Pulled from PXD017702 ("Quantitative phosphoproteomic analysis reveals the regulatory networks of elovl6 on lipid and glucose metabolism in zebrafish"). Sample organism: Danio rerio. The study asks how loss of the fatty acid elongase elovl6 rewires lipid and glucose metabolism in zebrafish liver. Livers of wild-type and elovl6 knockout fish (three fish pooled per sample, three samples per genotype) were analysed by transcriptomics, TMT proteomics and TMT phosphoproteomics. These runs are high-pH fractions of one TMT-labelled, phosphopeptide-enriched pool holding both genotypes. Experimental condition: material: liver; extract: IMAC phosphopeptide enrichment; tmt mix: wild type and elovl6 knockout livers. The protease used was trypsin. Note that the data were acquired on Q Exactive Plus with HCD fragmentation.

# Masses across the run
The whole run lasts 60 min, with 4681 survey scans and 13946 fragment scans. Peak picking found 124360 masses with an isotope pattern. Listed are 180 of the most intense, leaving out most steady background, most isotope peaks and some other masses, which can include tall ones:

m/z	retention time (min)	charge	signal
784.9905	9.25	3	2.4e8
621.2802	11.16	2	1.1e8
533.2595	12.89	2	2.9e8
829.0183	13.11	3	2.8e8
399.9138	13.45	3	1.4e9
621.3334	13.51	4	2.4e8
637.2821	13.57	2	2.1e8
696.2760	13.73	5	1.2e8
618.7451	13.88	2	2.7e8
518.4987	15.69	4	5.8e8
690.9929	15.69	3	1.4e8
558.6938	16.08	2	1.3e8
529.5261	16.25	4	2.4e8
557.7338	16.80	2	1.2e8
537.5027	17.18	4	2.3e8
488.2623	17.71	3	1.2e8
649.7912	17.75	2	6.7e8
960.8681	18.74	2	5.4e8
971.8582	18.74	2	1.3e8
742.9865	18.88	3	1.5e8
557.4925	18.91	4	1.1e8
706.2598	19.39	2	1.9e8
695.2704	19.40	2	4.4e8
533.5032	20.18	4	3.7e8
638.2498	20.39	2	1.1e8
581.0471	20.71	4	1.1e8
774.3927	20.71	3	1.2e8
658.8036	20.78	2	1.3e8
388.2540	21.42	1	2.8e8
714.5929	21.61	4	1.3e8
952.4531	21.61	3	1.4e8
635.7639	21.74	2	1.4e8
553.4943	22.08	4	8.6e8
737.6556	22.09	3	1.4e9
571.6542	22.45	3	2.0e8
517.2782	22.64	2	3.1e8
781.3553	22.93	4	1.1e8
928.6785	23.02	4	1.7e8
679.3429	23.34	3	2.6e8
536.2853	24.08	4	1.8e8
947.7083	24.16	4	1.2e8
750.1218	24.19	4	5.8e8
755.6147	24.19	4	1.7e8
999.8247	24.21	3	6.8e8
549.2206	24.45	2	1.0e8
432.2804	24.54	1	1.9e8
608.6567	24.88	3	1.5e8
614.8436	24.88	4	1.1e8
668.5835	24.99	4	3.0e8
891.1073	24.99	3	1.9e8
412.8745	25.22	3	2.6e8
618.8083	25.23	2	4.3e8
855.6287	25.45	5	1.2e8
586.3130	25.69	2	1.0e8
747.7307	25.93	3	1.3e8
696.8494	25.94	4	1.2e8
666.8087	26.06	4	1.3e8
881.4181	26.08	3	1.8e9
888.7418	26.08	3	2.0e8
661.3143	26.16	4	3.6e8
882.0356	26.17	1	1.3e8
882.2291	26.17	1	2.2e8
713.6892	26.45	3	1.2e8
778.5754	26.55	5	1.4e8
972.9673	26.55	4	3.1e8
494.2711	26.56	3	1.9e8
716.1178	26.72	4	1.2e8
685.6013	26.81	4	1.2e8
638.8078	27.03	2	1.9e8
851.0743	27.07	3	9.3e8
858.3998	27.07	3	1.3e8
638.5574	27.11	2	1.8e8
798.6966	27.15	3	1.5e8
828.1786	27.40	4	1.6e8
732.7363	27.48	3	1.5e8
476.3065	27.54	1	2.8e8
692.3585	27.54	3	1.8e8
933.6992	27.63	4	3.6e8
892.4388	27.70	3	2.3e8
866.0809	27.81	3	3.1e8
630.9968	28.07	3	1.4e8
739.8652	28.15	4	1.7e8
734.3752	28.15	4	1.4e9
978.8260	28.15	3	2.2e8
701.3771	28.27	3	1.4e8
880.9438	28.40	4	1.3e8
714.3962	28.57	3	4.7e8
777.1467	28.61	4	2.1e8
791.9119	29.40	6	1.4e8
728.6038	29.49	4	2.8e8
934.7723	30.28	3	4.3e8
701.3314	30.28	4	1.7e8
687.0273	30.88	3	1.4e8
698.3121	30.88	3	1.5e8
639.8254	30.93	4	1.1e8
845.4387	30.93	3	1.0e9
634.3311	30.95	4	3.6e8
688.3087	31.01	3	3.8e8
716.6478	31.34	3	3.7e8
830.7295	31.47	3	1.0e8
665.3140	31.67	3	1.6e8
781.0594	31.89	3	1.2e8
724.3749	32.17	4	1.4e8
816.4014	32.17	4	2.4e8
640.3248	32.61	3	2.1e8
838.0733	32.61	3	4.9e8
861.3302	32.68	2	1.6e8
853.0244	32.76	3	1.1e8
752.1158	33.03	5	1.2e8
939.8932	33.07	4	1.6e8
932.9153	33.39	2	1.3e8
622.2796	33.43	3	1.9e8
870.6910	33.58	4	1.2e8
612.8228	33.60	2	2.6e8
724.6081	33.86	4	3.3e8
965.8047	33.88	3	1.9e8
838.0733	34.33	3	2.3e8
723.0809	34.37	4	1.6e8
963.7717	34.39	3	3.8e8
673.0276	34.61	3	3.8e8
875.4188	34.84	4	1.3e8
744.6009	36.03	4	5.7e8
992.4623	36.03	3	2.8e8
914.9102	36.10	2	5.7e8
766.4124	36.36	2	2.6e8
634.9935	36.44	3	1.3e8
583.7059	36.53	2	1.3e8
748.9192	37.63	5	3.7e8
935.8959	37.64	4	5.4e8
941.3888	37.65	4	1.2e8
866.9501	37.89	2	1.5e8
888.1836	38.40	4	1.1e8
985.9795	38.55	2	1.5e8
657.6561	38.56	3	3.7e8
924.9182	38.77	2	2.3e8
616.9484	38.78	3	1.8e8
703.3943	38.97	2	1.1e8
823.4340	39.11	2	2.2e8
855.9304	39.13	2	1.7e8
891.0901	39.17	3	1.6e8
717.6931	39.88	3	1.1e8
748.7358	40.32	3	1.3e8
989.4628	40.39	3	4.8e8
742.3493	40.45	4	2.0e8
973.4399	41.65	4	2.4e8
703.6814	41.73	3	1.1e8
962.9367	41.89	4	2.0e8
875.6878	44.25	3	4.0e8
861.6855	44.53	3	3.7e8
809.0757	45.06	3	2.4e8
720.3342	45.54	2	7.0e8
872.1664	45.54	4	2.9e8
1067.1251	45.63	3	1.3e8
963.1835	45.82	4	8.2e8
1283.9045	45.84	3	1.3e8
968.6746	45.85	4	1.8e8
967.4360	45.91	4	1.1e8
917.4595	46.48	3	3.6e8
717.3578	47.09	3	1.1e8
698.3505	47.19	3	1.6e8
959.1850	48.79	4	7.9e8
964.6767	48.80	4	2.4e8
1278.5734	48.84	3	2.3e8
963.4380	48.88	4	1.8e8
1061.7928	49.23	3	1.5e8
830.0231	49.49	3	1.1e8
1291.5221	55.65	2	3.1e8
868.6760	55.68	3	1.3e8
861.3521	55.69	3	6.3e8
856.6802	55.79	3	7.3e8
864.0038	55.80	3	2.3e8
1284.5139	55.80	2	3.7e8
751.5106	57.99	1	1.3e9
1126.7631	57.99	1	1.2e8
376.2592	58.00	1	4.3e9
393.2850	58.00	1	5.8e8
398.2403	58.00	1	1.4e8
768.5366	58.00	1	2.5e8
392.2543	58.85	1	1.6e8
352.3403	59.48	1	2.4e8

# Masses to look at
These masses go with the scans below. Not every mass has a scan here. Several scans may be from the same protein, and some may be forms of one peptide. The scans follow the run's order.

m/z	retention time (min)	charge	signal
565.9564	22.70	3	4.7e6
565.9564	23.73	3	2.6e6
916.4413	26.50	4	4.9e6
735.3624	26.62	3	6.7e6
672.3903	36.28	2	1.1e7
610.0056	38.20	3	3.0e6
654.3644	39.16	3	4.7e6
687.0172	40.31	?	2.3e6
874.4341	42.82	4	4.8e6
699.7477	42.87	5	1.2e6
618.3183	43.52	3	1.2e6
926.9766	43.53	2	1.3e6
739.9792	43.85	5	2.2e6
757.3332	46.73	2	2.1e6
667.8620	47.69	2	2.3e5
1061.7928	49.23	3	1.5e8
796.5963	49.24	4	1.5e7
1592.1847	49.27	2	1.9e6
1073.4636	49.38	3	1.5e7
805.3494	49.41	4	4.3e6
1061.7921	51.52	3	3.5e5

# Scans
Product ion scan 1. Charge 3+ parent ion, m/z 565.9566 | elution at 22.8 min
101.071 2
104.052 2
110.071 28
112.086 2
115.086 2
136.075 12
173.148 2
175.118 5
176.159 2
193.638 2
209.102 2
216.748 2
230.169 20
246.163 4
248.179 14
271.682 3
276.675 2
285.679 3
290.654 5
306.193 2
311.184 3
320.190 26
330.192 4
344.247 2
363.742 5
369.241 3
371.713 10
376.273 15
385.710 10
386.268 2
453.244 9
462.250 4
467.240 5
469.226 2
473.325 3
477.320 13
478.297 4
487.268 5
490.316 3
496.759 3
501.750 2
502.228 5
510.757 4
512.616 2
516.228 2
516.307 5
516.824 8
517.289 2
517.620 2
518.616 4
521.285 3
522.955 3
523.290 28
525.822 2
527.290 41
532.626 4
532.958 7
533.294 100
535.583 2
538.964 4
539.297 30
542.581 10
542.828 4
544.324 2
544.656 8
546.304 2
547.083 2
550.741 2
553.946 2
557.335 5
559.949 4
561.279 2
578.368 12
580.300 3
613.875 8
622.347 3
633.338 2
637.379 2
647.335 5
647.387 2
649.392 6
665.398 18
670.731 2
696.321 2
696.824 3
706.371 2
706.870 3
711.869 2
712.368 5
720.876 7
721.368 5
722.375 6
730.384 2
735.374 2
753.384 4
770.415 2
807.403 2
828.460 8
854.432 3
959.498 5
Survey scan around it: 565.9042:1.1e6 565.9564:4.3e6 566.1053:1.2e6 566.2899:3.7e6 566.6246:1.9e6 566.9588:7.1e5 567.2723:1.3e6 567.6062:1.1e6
Suggested sequence: (tmt)-RPSS(ph)MYSTTK(tmt)
Probability correct: 60%
Competing matches: (tmt)-RPS(ph)SMYSTTK(tmt) (35%)
The site of the modification is ambiguous.
Fragment ions for the leading candidate: y1 +K(tmt) (376.27), y2 +T (477.32), y3 +T (578.37), y4 +S (665.40), y5 +Y (828.46), y6 +M (959.50), b1 +(tmt)-R (386.27), b1++ (193.64), b3++ +PS (285.68), b6++ +S(ph)MY (516.23), y4-H2O (647.39), b3-H2O++ (276.68), b4-H3PO4++ (320.19), b5-H3PO4 (770.42), b5-H3PO4++ (385.71), b6-H3PO4++ (467.24), b7-H3PO4++ (510.76), b7-H2O++ (550.74), b8-H3PO4++ (561.28), precursor-H3PO4+++ (533.29), precursor-H2O+++ (559.95), immonium M (104.05), immonium R-NH3 (112.09), immonium Y (136.08), whole tag (230.17)

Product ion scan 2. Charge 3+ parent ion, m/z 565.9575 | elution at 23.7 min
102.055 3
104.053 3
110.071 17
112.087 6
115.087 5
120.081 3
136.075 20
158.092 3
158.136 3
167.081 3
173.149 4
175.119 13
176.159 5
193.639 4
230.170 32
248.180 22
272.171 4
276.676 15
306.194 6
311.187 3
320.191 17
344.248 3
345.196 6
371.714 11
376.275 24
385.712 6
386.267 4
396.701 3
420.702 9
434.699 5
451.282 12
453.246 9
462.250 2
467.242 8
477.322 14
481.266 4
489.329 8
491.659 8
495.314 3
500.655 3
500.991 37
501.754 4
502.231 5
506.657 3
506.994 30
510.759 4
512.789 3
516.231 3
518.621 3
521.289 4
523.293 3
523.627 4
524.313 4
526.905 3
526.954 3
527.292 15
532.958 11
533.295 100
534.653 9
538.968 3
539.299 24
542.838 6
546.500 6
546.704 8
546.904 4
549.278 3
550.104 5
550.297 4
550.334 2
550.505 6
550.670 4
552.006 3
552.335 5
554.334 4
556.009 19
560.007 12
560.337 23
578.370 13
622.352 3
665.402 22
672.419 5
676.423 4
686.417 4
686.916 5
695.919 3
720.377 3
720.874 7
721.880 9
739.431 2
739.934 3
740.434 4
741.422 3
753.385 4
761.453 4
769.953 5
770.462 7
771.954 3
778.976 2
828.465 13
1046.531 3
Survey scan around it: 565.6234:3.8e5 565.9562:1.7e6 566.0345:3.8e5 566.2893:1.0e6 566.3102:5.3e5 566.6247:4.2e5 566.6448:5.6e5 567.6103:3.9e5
Suggested sequence: (tmt)-RPS(ph)SMYSTTK(tmt)
Probability correct: 98%
Fragment ions: y1 +K(tmt) (376.28), y2 +T (477.32), y3 +T (578.37), y4 +S (665.40), y5 +Y (828.47), y7 +SM (1046.53), b1 +(tmt)-R (386.27), b1++ (193.64), b5++ (434.70), b6++ +Y (516.23), b3-H3PO4++ (276.68), b4-H3PO4++ (320.19), b5-H3PO4++ (385.71), b6-H3PO4++ (467.24), b7-H3PO4++ (510.76), precursor-H3PO4+++ (533.30), immonium M (104.05), immonium R-NH3 (112.09), immonium Y (136.08), whole tag (230.17)

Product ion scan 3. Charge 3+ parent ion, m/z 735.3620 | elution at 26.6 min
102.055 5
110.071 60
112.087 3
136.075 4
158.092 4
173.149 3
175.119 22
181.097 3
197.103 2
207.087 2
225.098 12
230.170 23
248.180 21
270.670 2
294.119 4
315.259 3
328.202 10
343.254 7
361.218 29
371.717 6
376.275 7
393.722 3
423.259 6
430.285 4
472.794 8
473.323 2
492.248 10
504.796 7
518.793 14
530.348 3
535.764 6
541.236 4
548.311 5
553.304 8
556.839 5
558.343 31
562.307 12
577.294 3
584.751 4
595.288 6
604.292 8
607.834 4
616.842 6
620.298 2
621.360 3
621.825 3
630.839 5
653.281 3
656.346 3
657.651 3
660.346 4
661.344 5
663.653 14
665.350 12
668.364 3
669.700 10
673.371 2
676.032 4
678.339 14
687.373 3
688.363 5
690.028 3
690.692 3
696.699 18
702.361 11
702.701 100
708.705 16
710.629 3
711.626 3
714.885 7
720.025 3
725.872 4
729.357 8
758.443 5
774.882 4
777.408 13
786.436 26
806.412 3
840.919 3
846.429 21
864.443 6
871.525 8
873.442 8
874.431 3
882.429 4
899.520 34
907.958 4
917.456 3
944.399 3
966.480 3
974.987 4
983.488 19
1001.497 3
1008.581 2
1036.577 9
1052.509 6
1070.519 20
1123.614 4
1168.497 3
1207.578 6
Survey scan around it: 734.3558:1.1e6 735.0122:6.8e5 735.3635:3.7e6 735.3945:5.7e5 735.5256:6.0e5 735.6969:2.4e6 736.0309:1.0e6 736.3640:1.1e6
Suggested sequence: (tmt)-LSQPMLHSHS(ph)VTTDSVR
Probability correct: 99%
Fragment ions: y1 +R (175.12), y3 +SV (361.22), y5 +TD (577.29), y6 +T (678.34), y7 +V (777.41), y8 +S(ph) (944.40), y9++ +H (541.24), y10 +S (1168.50), y10++ (584.75), y11++ +H (653.28), b1 +(tmt)-L (343.25), b2 +S (430.29), b3 +Q (558.34), b5 +PM (786.44), b6 +L (899.52), b7 +H (1036.58), b7++ (518.79), b8 +S (1123.61), b8++ (562.31), b9++ +H (630.84), y1-NH3 (158.09), y8-H3PO4 (846.43), y9-H3PO4 (983.49), y9-H3PO4++ (492.25), y10-H3PO4 (1070.52), y10-H3PO4++ (535.76), y11-H3PO4 (1207.58), y11-H3PO4++ (604.29), y14-H3PO4++ (774.88), y16-H3PO4++ (882.43), b8-H2O++ (553.30), b10-H3PO4++ (665.35), b11-H3PO4++ (714.89), b14-H3PO4++ (873.44), a1 (315.26), a3 (530.35), a5 (758.44), a6 (871.53), a7 (1008.58), precursor-H3PO4+++ (702.70), precursor-H2O+++ (729.36), internal HS-CO (197.10), internal HS-H2O (207.09), internal HS (225.10), immonium H (110.07), immonium R-NH3 (112.09), whole tag (230.17)

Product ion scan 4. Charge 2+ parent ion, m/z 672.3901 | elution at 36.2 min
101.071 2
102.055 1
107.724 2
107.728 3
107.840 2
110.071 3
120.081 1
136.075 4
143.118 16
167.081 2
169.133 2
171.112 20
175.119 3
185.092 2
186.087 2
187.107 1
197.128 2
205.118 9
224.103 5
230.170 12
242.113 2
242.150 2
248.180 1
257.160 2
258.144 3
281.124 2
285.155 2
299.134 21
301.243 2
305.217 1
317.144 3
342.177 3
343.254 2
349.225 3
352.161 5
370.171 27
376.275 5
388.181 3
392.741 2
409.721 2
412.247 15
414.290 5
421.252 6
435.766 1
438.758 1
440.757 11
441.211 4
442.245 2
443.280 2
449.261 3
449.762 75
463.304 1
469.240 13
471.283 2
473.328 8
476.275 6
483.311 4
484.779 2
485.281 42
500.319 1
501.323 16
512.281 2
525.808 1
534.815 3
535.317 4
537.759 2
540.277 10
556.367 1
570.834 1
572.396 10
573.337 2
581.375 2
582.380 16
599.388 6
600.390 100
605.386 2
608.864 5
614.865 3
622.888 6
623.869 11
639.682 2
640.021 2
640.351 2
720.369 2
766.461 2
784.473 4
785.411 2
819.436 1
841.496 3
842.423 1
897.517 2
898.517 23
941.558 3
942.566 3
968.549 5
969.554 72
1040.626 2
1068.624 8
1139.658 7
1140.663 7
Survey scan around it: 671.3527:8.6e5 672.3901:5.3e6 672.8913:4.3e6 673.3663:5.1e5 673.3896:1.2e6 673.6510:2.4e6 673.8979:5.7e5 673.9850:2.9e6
Suggested sequence: (tmt)-LASVPSGGAVAVS
Probability correct: 99%
Fragment ions: y2 +VS (205.12), b1 +(tmt)-L (343.25), b2 +A (414.29), b3 +S (501.32), b4 +V (600.39), b6 +PS (784.47), b7 +G (841.50), b8 +G (898.52), b9 +A (969.55), b10 +V (1068.62), b11 +A (1139.66), y2-H2O (187.11), y3-H2O (258.14), b3-H2O (483.31), b4-H2O (582.38), b6-H2O (766.46), a3 (473.33), a4 (572.40), a9 (941.56), a10 (1040.63), internal AV-CO (143.12), internal PS-H2O (167.08), internal VP-CO (169.13), internal AV (171.11), internal PS (185.09), internal GGA (186.09), internal VP (197.13), internal PSG-H2O (224.10), internal PSG (242.11), internal AVA (242.15), internal GGAV (285.16), internal PSGG (299.13), internal PSGGA (370.17), internal PSGGAV (469.24), whole tag (230.17), b11 iso1 (1140.66)

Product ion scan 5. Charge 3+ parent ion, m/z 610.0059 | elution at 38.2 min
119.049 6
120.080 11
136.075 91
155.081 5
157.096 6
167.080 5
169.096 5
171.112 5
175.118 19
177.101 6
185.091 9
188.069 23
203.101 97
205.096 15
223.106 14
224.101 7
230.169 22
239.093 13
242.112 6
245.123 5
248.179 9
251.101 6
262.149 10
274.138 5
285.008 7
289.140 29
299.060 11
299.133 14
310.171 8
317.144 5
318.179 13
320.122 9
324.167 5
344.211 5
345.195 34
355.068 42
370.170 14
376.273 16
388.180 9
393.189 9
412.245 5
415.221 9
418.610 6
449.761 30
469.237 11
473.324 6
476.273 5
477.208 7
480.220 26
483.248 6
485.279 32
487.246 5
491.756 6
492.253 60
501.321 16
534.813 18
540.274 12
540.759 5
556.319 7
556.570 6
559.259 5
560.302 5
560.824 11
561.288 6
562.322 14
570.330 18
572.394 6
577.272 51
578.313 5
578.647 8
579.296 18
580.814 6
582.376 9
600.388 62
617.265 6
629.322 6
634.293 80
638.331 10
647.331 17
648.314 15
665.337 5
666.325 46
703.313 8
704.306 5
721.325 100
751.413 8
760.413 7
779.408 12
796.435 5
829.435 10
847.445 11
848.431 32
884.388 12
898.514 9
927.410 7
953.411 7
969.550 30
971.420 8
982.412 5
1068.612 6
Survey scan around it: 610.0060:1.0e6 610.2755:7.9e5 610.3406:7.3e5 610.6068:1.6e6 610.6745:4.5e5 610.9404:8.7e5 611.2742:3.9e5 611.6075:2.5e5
Against scan 4, the neutral mass is about 484.23 Da heavier. Shared peaks include scan 4's b3, b4, b8, b9 and b10.
Suggested sequence: (tmt)-LASVPSGGAVAVSSAAAPS
Probability correct: 90%
Fragment ions: y2 +PS (203.10), y3 +A (274.14), b3 +(tmt)-LAS (501.32), b4 +V (600.39), b8 (898.51), b9 +A (969.55), b10 +V (1068.61), y2-H2O (185.09), b4-H2O (582.38), a3 (473.32), a4 (572.39), whole tag (230.17)

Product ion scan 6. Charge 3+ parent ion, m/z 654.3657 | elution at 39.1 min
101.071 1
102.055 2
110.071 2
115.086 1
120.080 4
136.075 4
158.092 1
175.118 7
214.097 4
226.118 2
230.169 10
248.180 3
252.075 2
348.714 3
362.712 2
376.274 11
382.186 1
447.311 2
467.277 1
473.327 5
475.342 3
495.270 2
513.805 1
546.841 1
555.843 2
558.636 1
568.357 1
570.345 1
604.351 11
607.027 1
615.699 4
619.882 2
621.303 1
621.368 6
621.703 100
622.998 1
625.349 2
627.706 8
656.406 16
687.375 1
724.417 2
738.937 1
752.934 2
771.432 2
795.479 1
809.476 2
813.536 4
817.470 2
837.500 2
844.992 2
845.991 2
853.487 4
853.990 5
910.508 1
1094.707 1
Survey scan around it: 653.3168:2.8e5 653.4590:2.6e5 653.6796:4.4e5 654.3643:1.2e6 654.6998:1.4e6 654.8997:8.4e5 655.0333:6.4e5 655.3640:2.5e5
Suggested sequence: (tmt)-PTQS(ph)VLVRDPSLLAR
Probability correct: 65%
Competing matches: (tmt)-PT(ph)QSVLVRDPSLLAR (35%)
The site of the modification is ambiguous.
Fragment ions for the leading candidate: y1 +R (175.12), y6 (656.41), y7 +D (771.43), y9++ +VR (513.81), y10++ +L (570.35), y11++ +V (619.88), y1-NH3 (158.09), y8-NH3 (910.51), b4-H3PO4 (625.35), b5-H3PO4 (724.42), b6-H3PO4 (837.50), b8-H3PO4++ (546.84), b9-H3PO4++ (604.35), b12-H3PO4++ (752.93), b13-H3PO4++ (809.48), b14-H3PO4++ (844.99), precursor-H3PO4+++ (621.70), immonium Q (101.07), whole tag (230.17)

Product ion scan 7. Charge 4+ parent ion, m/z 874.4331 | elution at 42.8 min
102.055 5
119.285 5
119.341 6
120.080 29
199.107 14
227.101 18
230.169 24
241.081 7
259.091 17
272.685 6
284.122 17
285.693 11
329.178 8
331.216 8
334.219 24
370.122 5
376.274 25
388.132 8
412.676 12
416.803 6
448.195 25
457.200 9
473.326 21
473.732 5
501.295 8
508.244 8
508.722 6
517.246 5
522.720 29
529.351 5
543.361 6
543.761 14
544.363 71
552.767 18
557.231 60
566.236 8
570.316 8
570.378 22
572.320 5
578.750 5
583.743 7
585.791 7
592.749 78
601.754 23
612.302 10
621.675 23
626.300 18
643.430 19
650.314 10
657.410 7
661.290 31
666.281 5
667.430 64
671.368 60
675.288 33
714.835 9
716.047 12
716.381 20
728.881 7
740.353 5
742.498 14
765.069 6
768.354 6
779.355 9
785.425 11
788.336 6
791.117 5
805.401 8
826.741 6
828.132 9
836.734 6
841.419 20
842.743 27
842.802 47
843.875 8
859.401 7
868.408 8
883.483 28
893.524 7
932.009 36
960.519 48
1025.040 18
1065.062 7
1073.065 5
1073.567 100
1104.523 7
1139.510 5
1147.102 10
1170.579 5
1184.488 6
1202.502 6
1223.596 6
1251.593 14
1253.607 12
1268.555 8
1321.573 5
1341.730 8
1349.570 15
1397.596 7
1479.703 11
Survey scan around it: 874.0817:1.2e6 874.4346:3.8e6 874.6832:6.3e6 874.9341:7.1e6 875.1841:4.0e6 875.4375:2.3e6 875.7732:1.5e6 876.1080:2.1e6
Suggested sequence: (tmt)-RDSS(ph)SAMSAFPEGPPVLDYREPEPPPK(tmt)
Probability correct: 45%
Competing matches: (tmt)-RDS(ph)SSAMSAFPEGPPVLDYREPEPPPK(tmt) (45%)
The site of the modification is ambiguous.
Fragment ions for the leading candidate: y1 +K(tmt) (376.27), y2 +P (473.33), y3 +P (570.38), y3++ (285.69), y4 +P (667.43), y4++ (334.22), y6 +PE (893.52), y9 +YRE (1341.73), y9++ (671.37), y10++ +D (728.88), y11++ +L (785.43), y13++ +PV (883.48), y14++ +P (932.01), y14+++ (621.68), y15++ +G (960.52), y16++ +E (1025.04), y17++ +P (1073.57), y17+++ (716.05), y18++ +F (1147.10), y18+++ (765.07), b2 +(tmt)-RD (501.30), b6++ (457.20), b7++ +M (522.72), b8++ +S (566.24), b9 +A (1202.50), b9++ (601.75), b10 +F (1349.57), b10++ (675.29), b12++ +PE (788.34), y17-NH3++ (1065.06), b3-H2O (570.32), b4-H3PO4++ (329.18), b5-H2O++ (412.68), b6-H2O++ (448.20), b7-H3PO4++ (473.73), b8-H3PO4++ (517.25), b8-H2O++ (557.23), b9-H3PO4 (1104.52), b9-H2O (1184.49), b9-H3PO4++ (552.77), b9-H2O++ (592.75), b10-H3PO4 (1251.59), b10-H3PO4++ (626.30), b10-H2O++ (666.28), a10 (1321.57), internal PE-CO (199.11), internal PE (227.10), internal PEG (284.12), immonium E (102.06), immonium F (120.08), whole tag (230.17), y17+++ iso1 (716.38)

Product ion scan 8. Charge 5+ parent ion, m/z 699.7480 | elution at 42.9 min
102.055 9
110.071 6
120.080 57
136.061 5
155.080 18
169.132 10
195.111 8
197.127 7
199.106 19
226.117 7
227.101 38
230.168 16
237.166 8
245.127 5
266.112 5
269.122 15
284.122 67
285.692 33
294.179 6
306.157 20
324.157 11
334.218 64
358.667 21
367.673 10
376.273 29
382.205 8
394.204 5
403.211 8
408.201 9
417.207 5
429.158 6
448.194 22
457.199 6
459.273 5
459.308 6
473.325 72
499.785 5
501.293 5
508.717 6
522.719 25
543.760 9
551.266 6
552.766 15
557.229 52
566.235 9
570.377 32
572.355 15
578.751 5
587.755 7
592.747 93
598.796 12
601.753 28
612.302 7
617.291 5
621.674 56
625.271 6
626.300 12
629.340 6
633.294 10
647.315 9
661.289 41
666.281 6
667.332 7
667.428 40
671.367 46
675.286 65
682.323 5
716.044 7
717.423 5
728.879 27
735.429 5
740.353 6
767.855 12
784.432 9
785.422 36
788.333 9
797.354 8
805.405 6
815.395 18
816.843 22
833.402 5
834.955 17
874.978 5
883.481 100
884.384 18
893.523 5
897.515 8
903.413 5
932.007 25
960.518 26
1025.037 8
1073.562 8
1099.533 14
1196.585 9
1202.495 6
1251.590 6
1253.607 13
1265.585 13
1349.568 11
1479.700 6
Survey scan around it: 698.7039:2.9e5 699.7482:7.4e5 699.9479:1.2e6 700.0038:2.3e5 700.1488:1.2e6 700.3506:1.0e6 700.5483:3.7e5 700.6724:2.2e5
Suggested sequence: (tmt)-RDSSS(ph)AMSAFPEGPPVLDYREPEPPPK(tmt)
Probability correct: 35%
Competing matches: (tmt)-RDSS(ph)SAMSAFPEGPPVLDYREPEPPPK(tmt) (35%); (tmt)-RDS(ph)SSAMSAFPEGPPVLDYREPEPPPK(tmt) (25%)
The site of the modification is ambiguous.
Fragment ions for the leading candidate: y1 +K(tmt) (376.27), y2 +P (473.33), y2++ (237.17), y3 +P (570.38), y3++ (285.69), y4 +P (667.43), y4++ (334.22), y6 +PE (893.52), y9++ +YRE (671.37), y10++ +D (728.88), y11++ +L (785.42), y12++ +V (834.96), y13++ +P (883.48), y14++ +P (932.01), y14+++ (621.67), y15++ +G (960.52), y16++ +E (1025.04), y17++ +P (1073.56), y17+++ (716.04), b2 +(tmt)-RD (501.29), b6++ (457.20), b7++ +M (522.72), b8++ +S (566.24), b9 +A (1202.50), b9++ (601.75), b10 +F (1349.57), b10++ (675.29), b12++ +PE (788.33), b13++ +G (816.84), b6-H2O++ (448.19), b8-H2O++ (557.23), b9-H3PO4++ (552.77), b9-H2O++ (592.75), b10-H3PO4 (1251.59), b10-H3PO4++ (626.30), b10-H2O++ (666.28), b13-H3PO4++ (767.86), internal GP (155.08), internal PV-CO (169.13), internal PP (195.11), internal PV (197.13), internal PE-CO (199.11), internal PE (227.10), internal FP (245.13), internal PEG-H2O (266.11), internal PEG (284.12), internal PPV (294.18), immonium E (102.06), immonium F (120.08), whole tag (230.17)

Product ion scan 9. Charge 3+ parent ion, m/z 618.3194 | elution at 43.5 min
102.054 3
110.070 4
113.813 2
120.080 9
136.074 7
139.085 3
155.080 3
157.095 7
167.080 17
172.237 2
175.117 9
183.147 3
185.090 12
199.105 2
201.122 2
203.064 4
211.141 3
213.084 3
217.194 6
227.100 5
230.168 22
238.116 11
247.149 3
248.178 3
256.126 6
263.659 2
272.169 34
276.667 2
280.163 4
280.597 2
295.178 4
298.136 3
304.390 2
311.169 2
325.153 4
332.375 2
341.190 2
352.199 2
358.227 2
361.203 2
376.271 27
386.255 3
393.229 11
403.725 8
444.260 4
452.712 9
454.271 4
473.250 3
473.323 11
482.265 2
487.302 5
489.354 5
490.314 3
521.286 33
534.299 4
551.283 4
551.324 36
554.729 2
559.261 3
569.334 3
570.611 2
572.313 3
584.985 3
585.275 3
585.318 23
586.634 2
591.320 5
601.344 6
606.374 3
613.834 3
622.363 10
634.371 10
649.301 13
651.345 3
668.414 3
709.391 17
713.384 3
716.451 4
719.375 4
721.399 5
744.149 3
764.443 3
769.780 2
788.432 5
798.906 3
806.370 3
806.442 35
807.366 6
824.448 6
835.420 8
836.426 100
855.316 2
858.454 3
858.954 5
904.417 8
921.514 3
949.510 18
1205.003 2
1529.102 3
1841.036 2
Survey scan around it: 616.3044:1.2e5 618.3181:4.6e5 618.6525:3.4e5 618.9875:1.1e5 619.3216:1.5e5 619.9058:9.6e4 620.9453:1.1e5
Suggested sequence: (tmt)-YQLSDLPSAPLS(ph)PR
Probability correct: 99%
Fragment ions: y1 +R (175.12), y2 +P (272.17), y5 +PLS(ph) (649.30), y5++ (325.15), y7 +SA (807.37), y8 +P (904.42), y8++ (452.71), b1 +(tmt)-Y (393.23), b2 +Q (521.29), b3 +L (634.37), b4 +S (721.40), b5 +D (836.43), b6 +L (949.51), y3-H3PO4 (341.19), y4-H3PO4 (454.27), y5-H3PO4 (551.32), y6-H3PO4 (622.36), y7-H3PO4 (709.39), y8-H3PO4 (806.44), y8-H3PO4++ (403.73), a3 (606.37), a6 (921.51), internal PS-CO (157.10), internal PS-H2O (167.08), internal LP-CO (183.15), internal PS (185.09), internal LS (201.12), internal SD (203.06), internal LP (211.14), internal PSA-H2O (238.12), internal PSA (256.13), immonium Y (136.07), whole tag (230.17)

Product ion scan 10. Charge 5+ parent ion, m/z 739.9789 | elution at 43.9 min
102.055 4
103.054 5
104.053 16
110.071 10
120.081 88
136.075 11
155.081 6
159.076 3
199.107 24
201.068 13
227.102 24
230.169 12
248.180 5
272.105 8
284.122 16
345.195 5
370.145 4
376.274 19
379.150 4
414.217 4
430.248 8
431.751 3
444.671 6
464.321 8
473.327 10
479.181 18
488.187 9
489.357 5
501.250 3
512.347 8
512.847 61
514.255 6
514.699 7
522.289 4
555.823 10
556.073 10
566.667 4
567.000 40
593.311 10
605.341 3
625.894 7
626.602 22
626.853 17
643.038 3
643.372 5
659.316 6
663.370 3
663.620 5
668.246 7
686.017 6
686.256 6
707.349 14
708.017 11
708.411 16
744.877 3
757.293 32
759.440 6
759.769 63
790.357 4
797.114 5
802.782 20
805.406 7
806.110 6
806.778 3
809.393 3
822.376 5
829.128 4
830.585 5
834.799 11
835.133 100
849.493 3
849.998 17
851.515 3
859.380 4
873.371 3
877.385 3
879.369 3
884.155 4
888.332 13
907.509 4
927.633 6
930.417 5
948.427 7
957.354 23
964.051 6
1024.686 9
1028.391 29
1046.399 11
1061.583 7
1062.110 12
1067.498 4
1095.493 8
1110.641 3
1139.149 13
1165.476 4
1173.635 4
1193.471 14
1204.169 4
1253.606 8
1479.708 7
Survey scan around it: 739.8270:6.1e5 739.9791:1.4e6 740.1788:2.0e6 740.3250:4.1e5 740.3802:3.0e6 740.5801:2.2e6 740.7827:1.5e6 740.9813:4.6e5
Suggested sequence: (tmt)-DS(ph)SSAMSAFPEGPPVLDYREPEPPPK(tmt)K(tmt)
Probability correct: 70%
Competing matches: (tmt)-DSS(ph)SAMSAFPEGPPVLDYREPEPPPK(tmt)K(tmt) (20%); (tmt)-DSSS(ph)AMSAFPEGPPVLDYREPEPPPK(tmt)K(tmt) (5%)
The site of the modification is ambiguous.
Fragment ions for the leading candidate: y1 +K(tmt) (376.27), y3 +PK(tmt) (830.59), y4 +P (927.63), y4++ (464.32), y5 +P (1024.69), y5++ (512.85), y7++ +PE (625.89), y10++ +YRE (850.00), y10+++ (567.00), y11++ +D (907.51), y11+++ (605.34), y12++ +L (964.05), y12+++ (643.04), y14++ +PV (1062.11), y14+++ (708.41), y15++ +P (1110.64), y16++ +G (1139.15), y16+++ (759.77), y17+++ +E (802.78), y18+++ +P (835.13), y19+++ +F (884.16), b1 +(tmt)-D (345.20), b4 +S(ph)SS (686.26), b5 +A (757.29), b6 +M (888.33), b8 +SA (1046.40), b9 +F (1193.47), b2-H3PO4 (414.22), b3-H3PO4 (501.25), b4-H2O (668.25), b5-H3PO4 (659.32), b6-H3PO4 (790.36), b7-H3PO4 (877.39), b7-H2O (957.35), b8-H3PO4 (948.43), b8-H2O (1028.39), b9-H3PO4 (1095.49), a9 (1165.48), internal GP (155.08), internal SA (159.08), internal PE-CO (199.11), internal PE (227.10), internal PEG (284.12), internal PPVLD (522.29), immonium E (102.06), immonium M (104.05), immonium F (120.08), immonium Y (136.08), whole tag (230.17), y12+++ iso1 (643.37)

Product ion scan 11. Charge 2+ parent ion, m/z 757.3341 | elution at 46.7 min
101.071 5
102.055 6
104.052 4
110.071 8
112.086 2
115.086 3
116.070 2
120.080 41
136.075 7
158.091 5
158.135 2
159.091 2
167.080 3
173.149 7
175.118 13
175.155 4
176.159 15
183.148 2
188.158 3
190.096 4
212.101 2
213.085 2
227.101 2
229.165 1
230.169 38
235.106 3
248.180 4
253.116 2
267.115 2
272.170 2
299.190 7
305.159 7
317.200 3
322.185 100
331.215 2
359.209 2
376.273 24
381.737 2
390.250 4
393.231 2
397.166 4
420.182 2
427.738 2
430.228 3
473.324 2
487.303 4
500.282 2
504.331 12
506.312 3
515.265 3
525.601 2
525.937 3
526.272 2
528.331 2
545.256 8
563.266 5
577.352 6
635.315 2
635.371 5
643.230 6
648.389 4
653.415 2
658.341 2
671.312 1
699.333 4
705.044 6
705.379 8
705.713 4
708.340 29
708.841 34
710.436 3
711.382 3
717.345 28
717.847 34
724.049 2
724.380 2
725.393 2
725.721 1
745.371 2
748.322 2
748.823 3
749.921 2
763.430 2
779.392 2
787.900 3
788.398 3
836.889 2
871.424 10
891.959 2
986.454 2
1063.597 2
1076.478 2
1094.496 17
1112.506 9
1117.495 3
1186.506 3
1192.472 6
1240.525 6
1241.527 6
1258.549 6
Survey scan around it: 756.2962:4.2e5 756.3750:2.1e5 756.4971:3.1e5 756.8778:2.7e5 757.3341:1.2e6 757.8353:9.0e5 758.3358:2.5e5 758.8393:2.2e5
Suggested sequence: (tmt)-S(ph)MDLSSFDFR
Probability correct: 99%
Fragment ions: y1 +R (175.12), y2 +F (322.19), y5 +SFD (671.31), y7 +LS (871.42), y8 +D (986.45), y9 +M (1117.50), b1 +(tmt)-S(ph) (397.17), b3 +MD (643.23), b8 (1192.47), y1-NH3 (158.09), y2-NH3 (305.16), y3-NH3 (420.18), b2-H3PO4 (430.23), b3-H3PO4 (545.26), b4-H3PO4 (658.34), b5-H3PO4 (745.37), b8-H3PO4 (1094.50), precursor-H3PO4++ (708.34), precursor-H2O++ (748.32), immonium M (104.05), immonium R-NH3 (112.09), immonium F (120.08), whole tag (230.17), precursor-H3PO4++ iso1 (708.84), precursor-H2O++ iso1 (748.82)

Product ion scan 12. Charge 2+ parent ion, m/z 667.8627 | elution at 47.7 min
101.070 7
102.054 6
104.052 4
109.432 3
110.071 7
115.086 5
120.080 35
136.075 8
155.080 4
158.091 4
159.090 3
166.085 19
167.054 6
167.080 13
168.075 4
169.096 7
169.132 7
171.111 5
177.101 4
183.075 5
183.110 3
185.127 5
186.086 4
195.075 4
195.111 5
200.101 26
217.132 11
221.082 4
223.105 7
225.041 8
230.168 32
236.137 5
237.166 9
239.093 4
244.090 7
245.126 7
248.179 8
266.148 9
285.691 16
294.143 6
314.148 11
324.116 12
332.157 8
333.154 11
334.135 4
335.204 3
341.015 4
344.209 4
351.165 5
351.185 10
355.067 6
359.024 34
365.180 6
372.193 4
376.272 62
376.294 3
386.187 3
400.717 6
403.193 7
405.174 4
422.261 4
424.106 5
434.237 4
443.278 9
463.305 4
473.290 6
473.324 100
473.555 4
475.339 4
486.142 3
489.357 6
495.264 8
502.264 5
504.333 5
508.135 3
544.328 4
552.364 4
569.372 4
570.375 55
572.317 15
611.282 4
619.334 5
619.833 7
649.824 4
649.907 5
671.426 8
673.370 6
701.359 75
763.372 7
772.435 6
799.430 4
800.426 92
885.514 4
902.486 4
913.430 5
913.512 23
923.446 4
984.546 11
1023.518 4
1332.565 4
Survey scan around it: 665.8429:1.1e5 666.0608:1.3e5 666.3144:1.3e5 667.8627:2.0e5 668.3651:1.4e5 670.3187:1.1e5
Suggested sequence: (tmt)-NVEEVIAQGF
Probability correct: 99%
Fragment ions: y1 +F (166.09), y2 +G (223.11), y3 +Q (351.17), b1 +(tmt)-N (344.21), b2 +V (443.28), b3 +E (572.32), b4 +E (701.36), b5 +V (800.43), b6 +I (913.51), b7 +A (984.55), y3-H2O (333.15), y3-NH3 (334.14), y4-NH3 (405.17), a3 (544.33), a5 (772.44), a6 (885.51), immonium Q (101.07), immonium E (102.05), immonium F (120.08), whole tag (230.17)

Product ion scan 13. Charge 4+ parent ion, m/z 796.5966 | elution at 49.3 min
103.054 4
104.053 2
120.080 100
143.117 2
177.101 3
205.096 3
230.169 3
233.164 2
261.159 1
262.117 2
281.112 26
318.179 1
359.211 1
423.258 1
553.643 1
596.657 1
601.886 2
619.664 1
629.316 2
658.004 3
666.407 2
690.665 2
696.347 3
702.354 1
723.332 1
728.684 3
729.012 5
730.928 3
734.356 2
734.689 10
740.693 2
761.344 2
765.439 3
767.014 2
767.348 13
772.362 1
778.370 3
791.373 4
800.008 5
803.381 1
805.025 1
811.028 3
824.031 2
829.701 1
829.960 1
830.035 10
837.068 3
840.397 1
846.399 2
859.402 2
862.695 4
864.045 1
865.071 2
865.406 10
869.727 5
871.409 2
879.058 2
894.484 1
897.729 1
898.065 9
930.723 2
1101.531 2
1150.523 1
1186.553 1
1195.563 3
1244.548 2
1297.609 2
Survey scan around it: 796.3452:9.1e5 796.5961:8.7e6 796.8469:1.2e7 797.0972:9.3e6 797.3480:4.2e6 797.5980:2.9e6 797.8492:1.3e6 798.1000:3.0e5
Suggested sequence: (tmt)-EEK(tmt)K(tmt)EES(ph)EES(ph)DDDMGFGLFD
Probability correct: 99%
Fragment ions: y2 +FD (281.11), b1 +(tmt)-E (359.21), b3++ +EK(tmt) (423.26), b4++ +K(tmt) (601.89), b5++ +E (666.41), b6++ +E (730.93), b9+++ +S(ph)EE (629.32), b13+++ (800.01), b15+++ +MG (862.70), b17+++ +FG (930.72), b7-H3PO4++ (765.44), b8-H3PO4++ (829.96), b9-H3PO4++ (894.48), b13-H3PO4++ (1150.52), b15-H3PO4++ (1244.55), internal GF-CO (177.10), internal GF (205.10), internal LF-CO (233.16), internal LF (261.16), internal GFG (262.12), internal FGL (318.18), immonium M (104.05), immonium F (120.08), whole tag (230.17)

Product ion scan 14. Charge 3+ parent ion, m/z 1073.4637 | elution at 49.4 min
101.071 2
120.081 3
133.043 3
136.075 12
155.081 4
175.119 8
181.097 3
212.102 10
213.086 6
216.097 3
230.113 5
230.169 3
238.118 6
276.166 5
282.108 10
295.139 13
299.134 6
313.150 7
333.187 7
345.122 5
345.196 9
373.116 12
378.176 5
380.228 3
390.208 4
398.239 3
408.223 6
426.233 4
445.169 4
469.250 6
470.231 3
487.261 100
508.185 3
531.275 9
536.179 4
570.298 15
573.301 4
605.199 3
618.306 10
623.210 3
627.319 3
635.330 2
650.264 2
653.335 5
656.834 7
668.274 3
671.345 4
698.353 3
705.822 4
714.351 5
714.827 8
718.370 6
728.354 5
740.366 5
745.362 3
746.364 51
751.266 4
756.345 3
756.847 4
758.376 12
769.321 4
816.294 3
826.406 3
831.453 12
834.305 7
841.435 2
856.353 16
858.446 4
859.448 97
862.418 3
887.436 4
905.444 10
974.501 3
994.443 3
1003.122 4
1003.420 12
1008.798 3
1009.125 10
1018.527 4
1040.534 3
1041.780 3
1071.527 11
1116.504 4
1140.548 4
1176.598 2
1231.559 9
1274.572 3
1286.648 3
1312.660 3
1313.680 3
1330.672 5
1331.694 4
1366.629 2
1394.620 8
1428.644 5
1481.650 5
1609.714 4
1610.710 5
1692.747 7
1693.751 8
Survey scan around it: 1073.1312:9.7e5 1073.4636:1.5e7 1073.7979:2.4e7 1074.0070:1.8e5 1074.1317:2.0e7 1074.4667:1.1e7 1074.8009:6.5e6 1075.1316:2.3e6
Suggested sequence: (tmt)-DWSQLPDC(cam)YSQT(ph)PGGTLFSTT(ph)PGGTR
Probability correct: 99%
Fragment ions: y1 +R (175.12), y2 +T (276.17), y3 +G (333.19), y4 +G (390.21), y5 +P (487.26), y6 +T(ph) (668.27), y7 +T (769.32), y8 +S (856.35), y9 +F (1003.42), y10 +L (1116.50), y12 +GT (1274.57), y14 +PG (1428.64), y14++ (714.83), b1 +(tmt)-D (345.20), b2 +W (531.28), b3 +S (618.31), b4 +Q (746.36), b5 +L (859.45), b7 +PD (1071.53), b8 +C(cam) (1231.56), b9 +Y (1394.62), b10 +S (1481.65), b11 +Q (1609.71), y5-H2O (469.25), y5-NH3 (470.23), y6-H3PO4 (570.30), y6-H2O (650.26), y7-H3PO4 (671.35), y8-H3PO4 (758.38), y9-H3PO4 (905.44), y10-H3PO4 (1018.53), y12-H3PO4 (1176.60), y14-H3PO4 (1330.67), y14-H2O++ (705.82), y15-H3PO4++ (756.35), b4-H2O (728.35), b5-H2O (841.44), b12-H3PO4 (1692.75), a4 (718.37), a5 (831.45), a9 (1366.63), internal PG (155.08), internal PGG (212.10), internal PD (213.09), internal SQ (216.10), internal PGGT (313.15), internal PDC(cam) (373.12), internal SQLP (426.23), internal PDC(cam)Y (536.18), internal PGGTLF (573.30), internal PDC(cam)YS (623.21), internal PDC(cam)YSQ (751.27), immonium Q (101.07), immonium F (120.08), immonium C(cam) (133.04), immonium Y (136.08), whole tag (230.17), y15-H3PO4++ iso1 (756.85), b11 iso1 (1610.71), b12-H3PO4 iso1 (1693.75)

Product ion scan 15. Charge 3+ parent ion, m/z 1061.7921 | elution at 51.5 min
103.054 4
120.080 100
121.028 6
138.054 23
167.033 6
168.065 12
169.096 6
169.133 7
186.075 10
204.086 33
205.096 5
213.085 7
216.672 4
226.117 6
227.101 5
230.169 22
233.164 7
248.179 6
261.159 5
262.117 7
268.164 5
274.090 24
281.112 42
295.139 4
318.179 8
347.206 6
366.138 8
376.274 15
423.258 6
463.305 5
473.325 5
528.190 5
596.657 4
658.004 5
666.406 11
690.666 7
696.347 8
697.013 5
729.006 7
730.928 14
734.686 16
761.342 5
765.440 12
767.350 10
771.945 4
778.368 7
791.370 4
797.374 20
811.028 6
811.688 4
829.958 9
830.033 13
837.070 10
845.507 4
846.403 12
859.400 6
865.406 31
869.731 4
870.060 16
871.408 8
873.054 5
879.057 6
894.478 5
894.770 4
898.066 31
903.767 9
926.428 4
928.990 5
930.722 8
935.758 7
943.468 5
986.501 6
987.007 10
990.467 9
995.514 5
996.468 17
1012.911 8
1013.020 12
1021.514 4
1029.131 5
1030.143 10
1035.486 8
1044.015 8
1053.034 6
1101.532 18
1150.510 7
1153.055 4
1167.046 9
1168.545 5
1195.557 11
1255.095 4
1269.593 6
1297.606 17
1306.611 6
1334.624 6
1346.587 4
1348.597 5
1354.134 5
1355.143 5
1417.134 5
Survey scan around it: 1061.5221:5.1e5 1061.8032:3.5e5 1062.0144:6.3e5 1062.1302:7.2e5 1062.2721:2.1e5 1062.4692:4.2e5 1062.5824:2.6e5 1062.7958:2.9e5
The same neutral mass as scan 13, in a different charge state, but 2 min later. Shared peaks include scan 13's b3++, b5++, b6++ and y2.
Suggested sequence: (tmt)-EEK(tmt)K(tmt)EES(ph)EES(ph)DDDMGFGLFD
Probability correct: 99%
Fragment ions: y2 +FD (281.11), b3 +(tmt)-EEK(tmt) (845.51), b3++ (423.26), b5++ +K(tmt)E (666.41), b6++ +E (730.93), b9++ +S(ph)EE (943.47), b7-H3PO4++ (765.44), b8-H3PO4++ (829.96), b9-H3PO4++ (894.48), b11-H3PO4++ (1035.49), b13-H3PO4++ (1150.51), b17-H3PO4++ (1346.59), precursor-H3PO4+++ (1029.13), internal GFG (262.12), internal FGL (318.18), immonium F (120.08), whole tag (230.17)

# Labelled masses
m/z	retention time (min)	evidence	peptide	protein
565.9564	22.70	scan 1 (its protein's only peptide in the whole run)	(tmt)-RPSS(ph)MYSTTK(tmt) (site uncertain)	trim3b (rests on one peptide)
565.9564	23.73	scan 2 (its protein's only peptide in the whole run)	(tmt)-RPS(ph)SMYSTTK(tmt)	trim3b (rests on one peptide)
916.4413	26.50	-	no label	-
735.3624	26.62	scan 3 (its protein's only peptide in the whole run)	(tmt)-LSQPMLHSHS(ph)VTTDSVR	tp53bp1 (rests on one peptide)
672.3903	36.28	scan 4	(tmt)-LASVPSGGAVAVS	rplp2b
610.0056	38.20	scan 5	(tmt)-LASVPSGGAVAVSSAAAPS	rplp2b
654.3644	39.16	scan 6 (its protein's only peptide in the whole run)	(tmt)-PTQS(ph)VLVRDPSLLAR (site uncertain)	pxmp2 (rests on one peptide)
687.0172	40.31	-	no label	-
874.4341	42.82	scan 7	(tmt)-RDSS(ph)SAMSAFPEGPPVLDYREPEPPPK(tmt) (site uncertain)	abcc12
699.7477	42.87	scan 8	(tmt)-RDSSS(ph)AMSAFPEGPPVLDYREPEPPPK(tmt) (site uncertain)	abcc12
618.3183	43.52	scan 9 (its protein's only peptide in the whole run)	(tmt)-YQLSDLPSAPLS(ph)PR	si:ch73-71d17.2 (rests on one peptide)
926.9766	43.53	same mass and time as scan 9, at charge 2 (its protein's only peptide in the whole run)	(tmt)-YQLSDLPSAPLS(ph)PR	si:ch73-71d17.2 (rests on one peptide)
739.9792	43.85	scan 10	(tmt)-DS(ph)SSAMSAFPEGPPVLDYREPEPPPK(tmt)K(tmt) (site uncertain)	abcc12
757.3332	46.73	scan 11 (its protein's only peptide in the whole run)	(tmt)-S(ph)MDLSSFDFR	mbd3b (rests on one peptide)
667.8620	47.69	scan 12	(tmt)-NVEEVIAQGF	rplp2b
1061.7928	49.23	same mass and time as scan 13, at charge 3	(tmt)-EEK(tmt)K(tmt)EES(ph)EES(ph)DDDMGFGLFD	rplp2b
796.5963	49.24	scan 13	(tmt)-EEK(tmt)K(tmt)EES(ph)EES(ph)DDDMGFGLFD	rplp2b
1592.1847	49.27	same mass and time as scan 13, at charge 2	(tmt)-EEK(tmt)K(tmt)EES(ph)EES(ph)DDDMGFGLFD	rplp2b
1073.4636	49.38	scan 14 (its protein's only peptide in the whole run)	(tmt)-DWSQLPDC(cam)YSQT(ph)PGGTLFSTT(ph)PGGTR	eif4ebp3l (rests on one peptide)
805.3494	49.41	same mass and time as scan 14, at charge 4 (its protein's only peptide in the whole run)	(tmt)-DWSQLPDC(cam)YSQT(ph)PGGTLFSTT(ph)PGGTR	eif4ebp3l (rests on one peptide)
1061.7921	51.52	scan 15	(tmt)-EEK(tmt)K(tmt)EES(ph)EES(ph)DDDMGFGLFD	rplp2b

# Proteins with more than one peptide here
- Scans 4, 5, 12, 13 and 15: 4 peptides of Large ribosomal subunit protein P2 (rplp2b, A7E2K4). These scans cover residues 50-59, 62-80 and 95-114 of its 114 residues.
- Scans 7, 8 and 10: 2 peptides of ATP-binding cassette sub-family C member 5 (abcc12, F8W557). These scans cover residues 20-47 of its 1368 residues.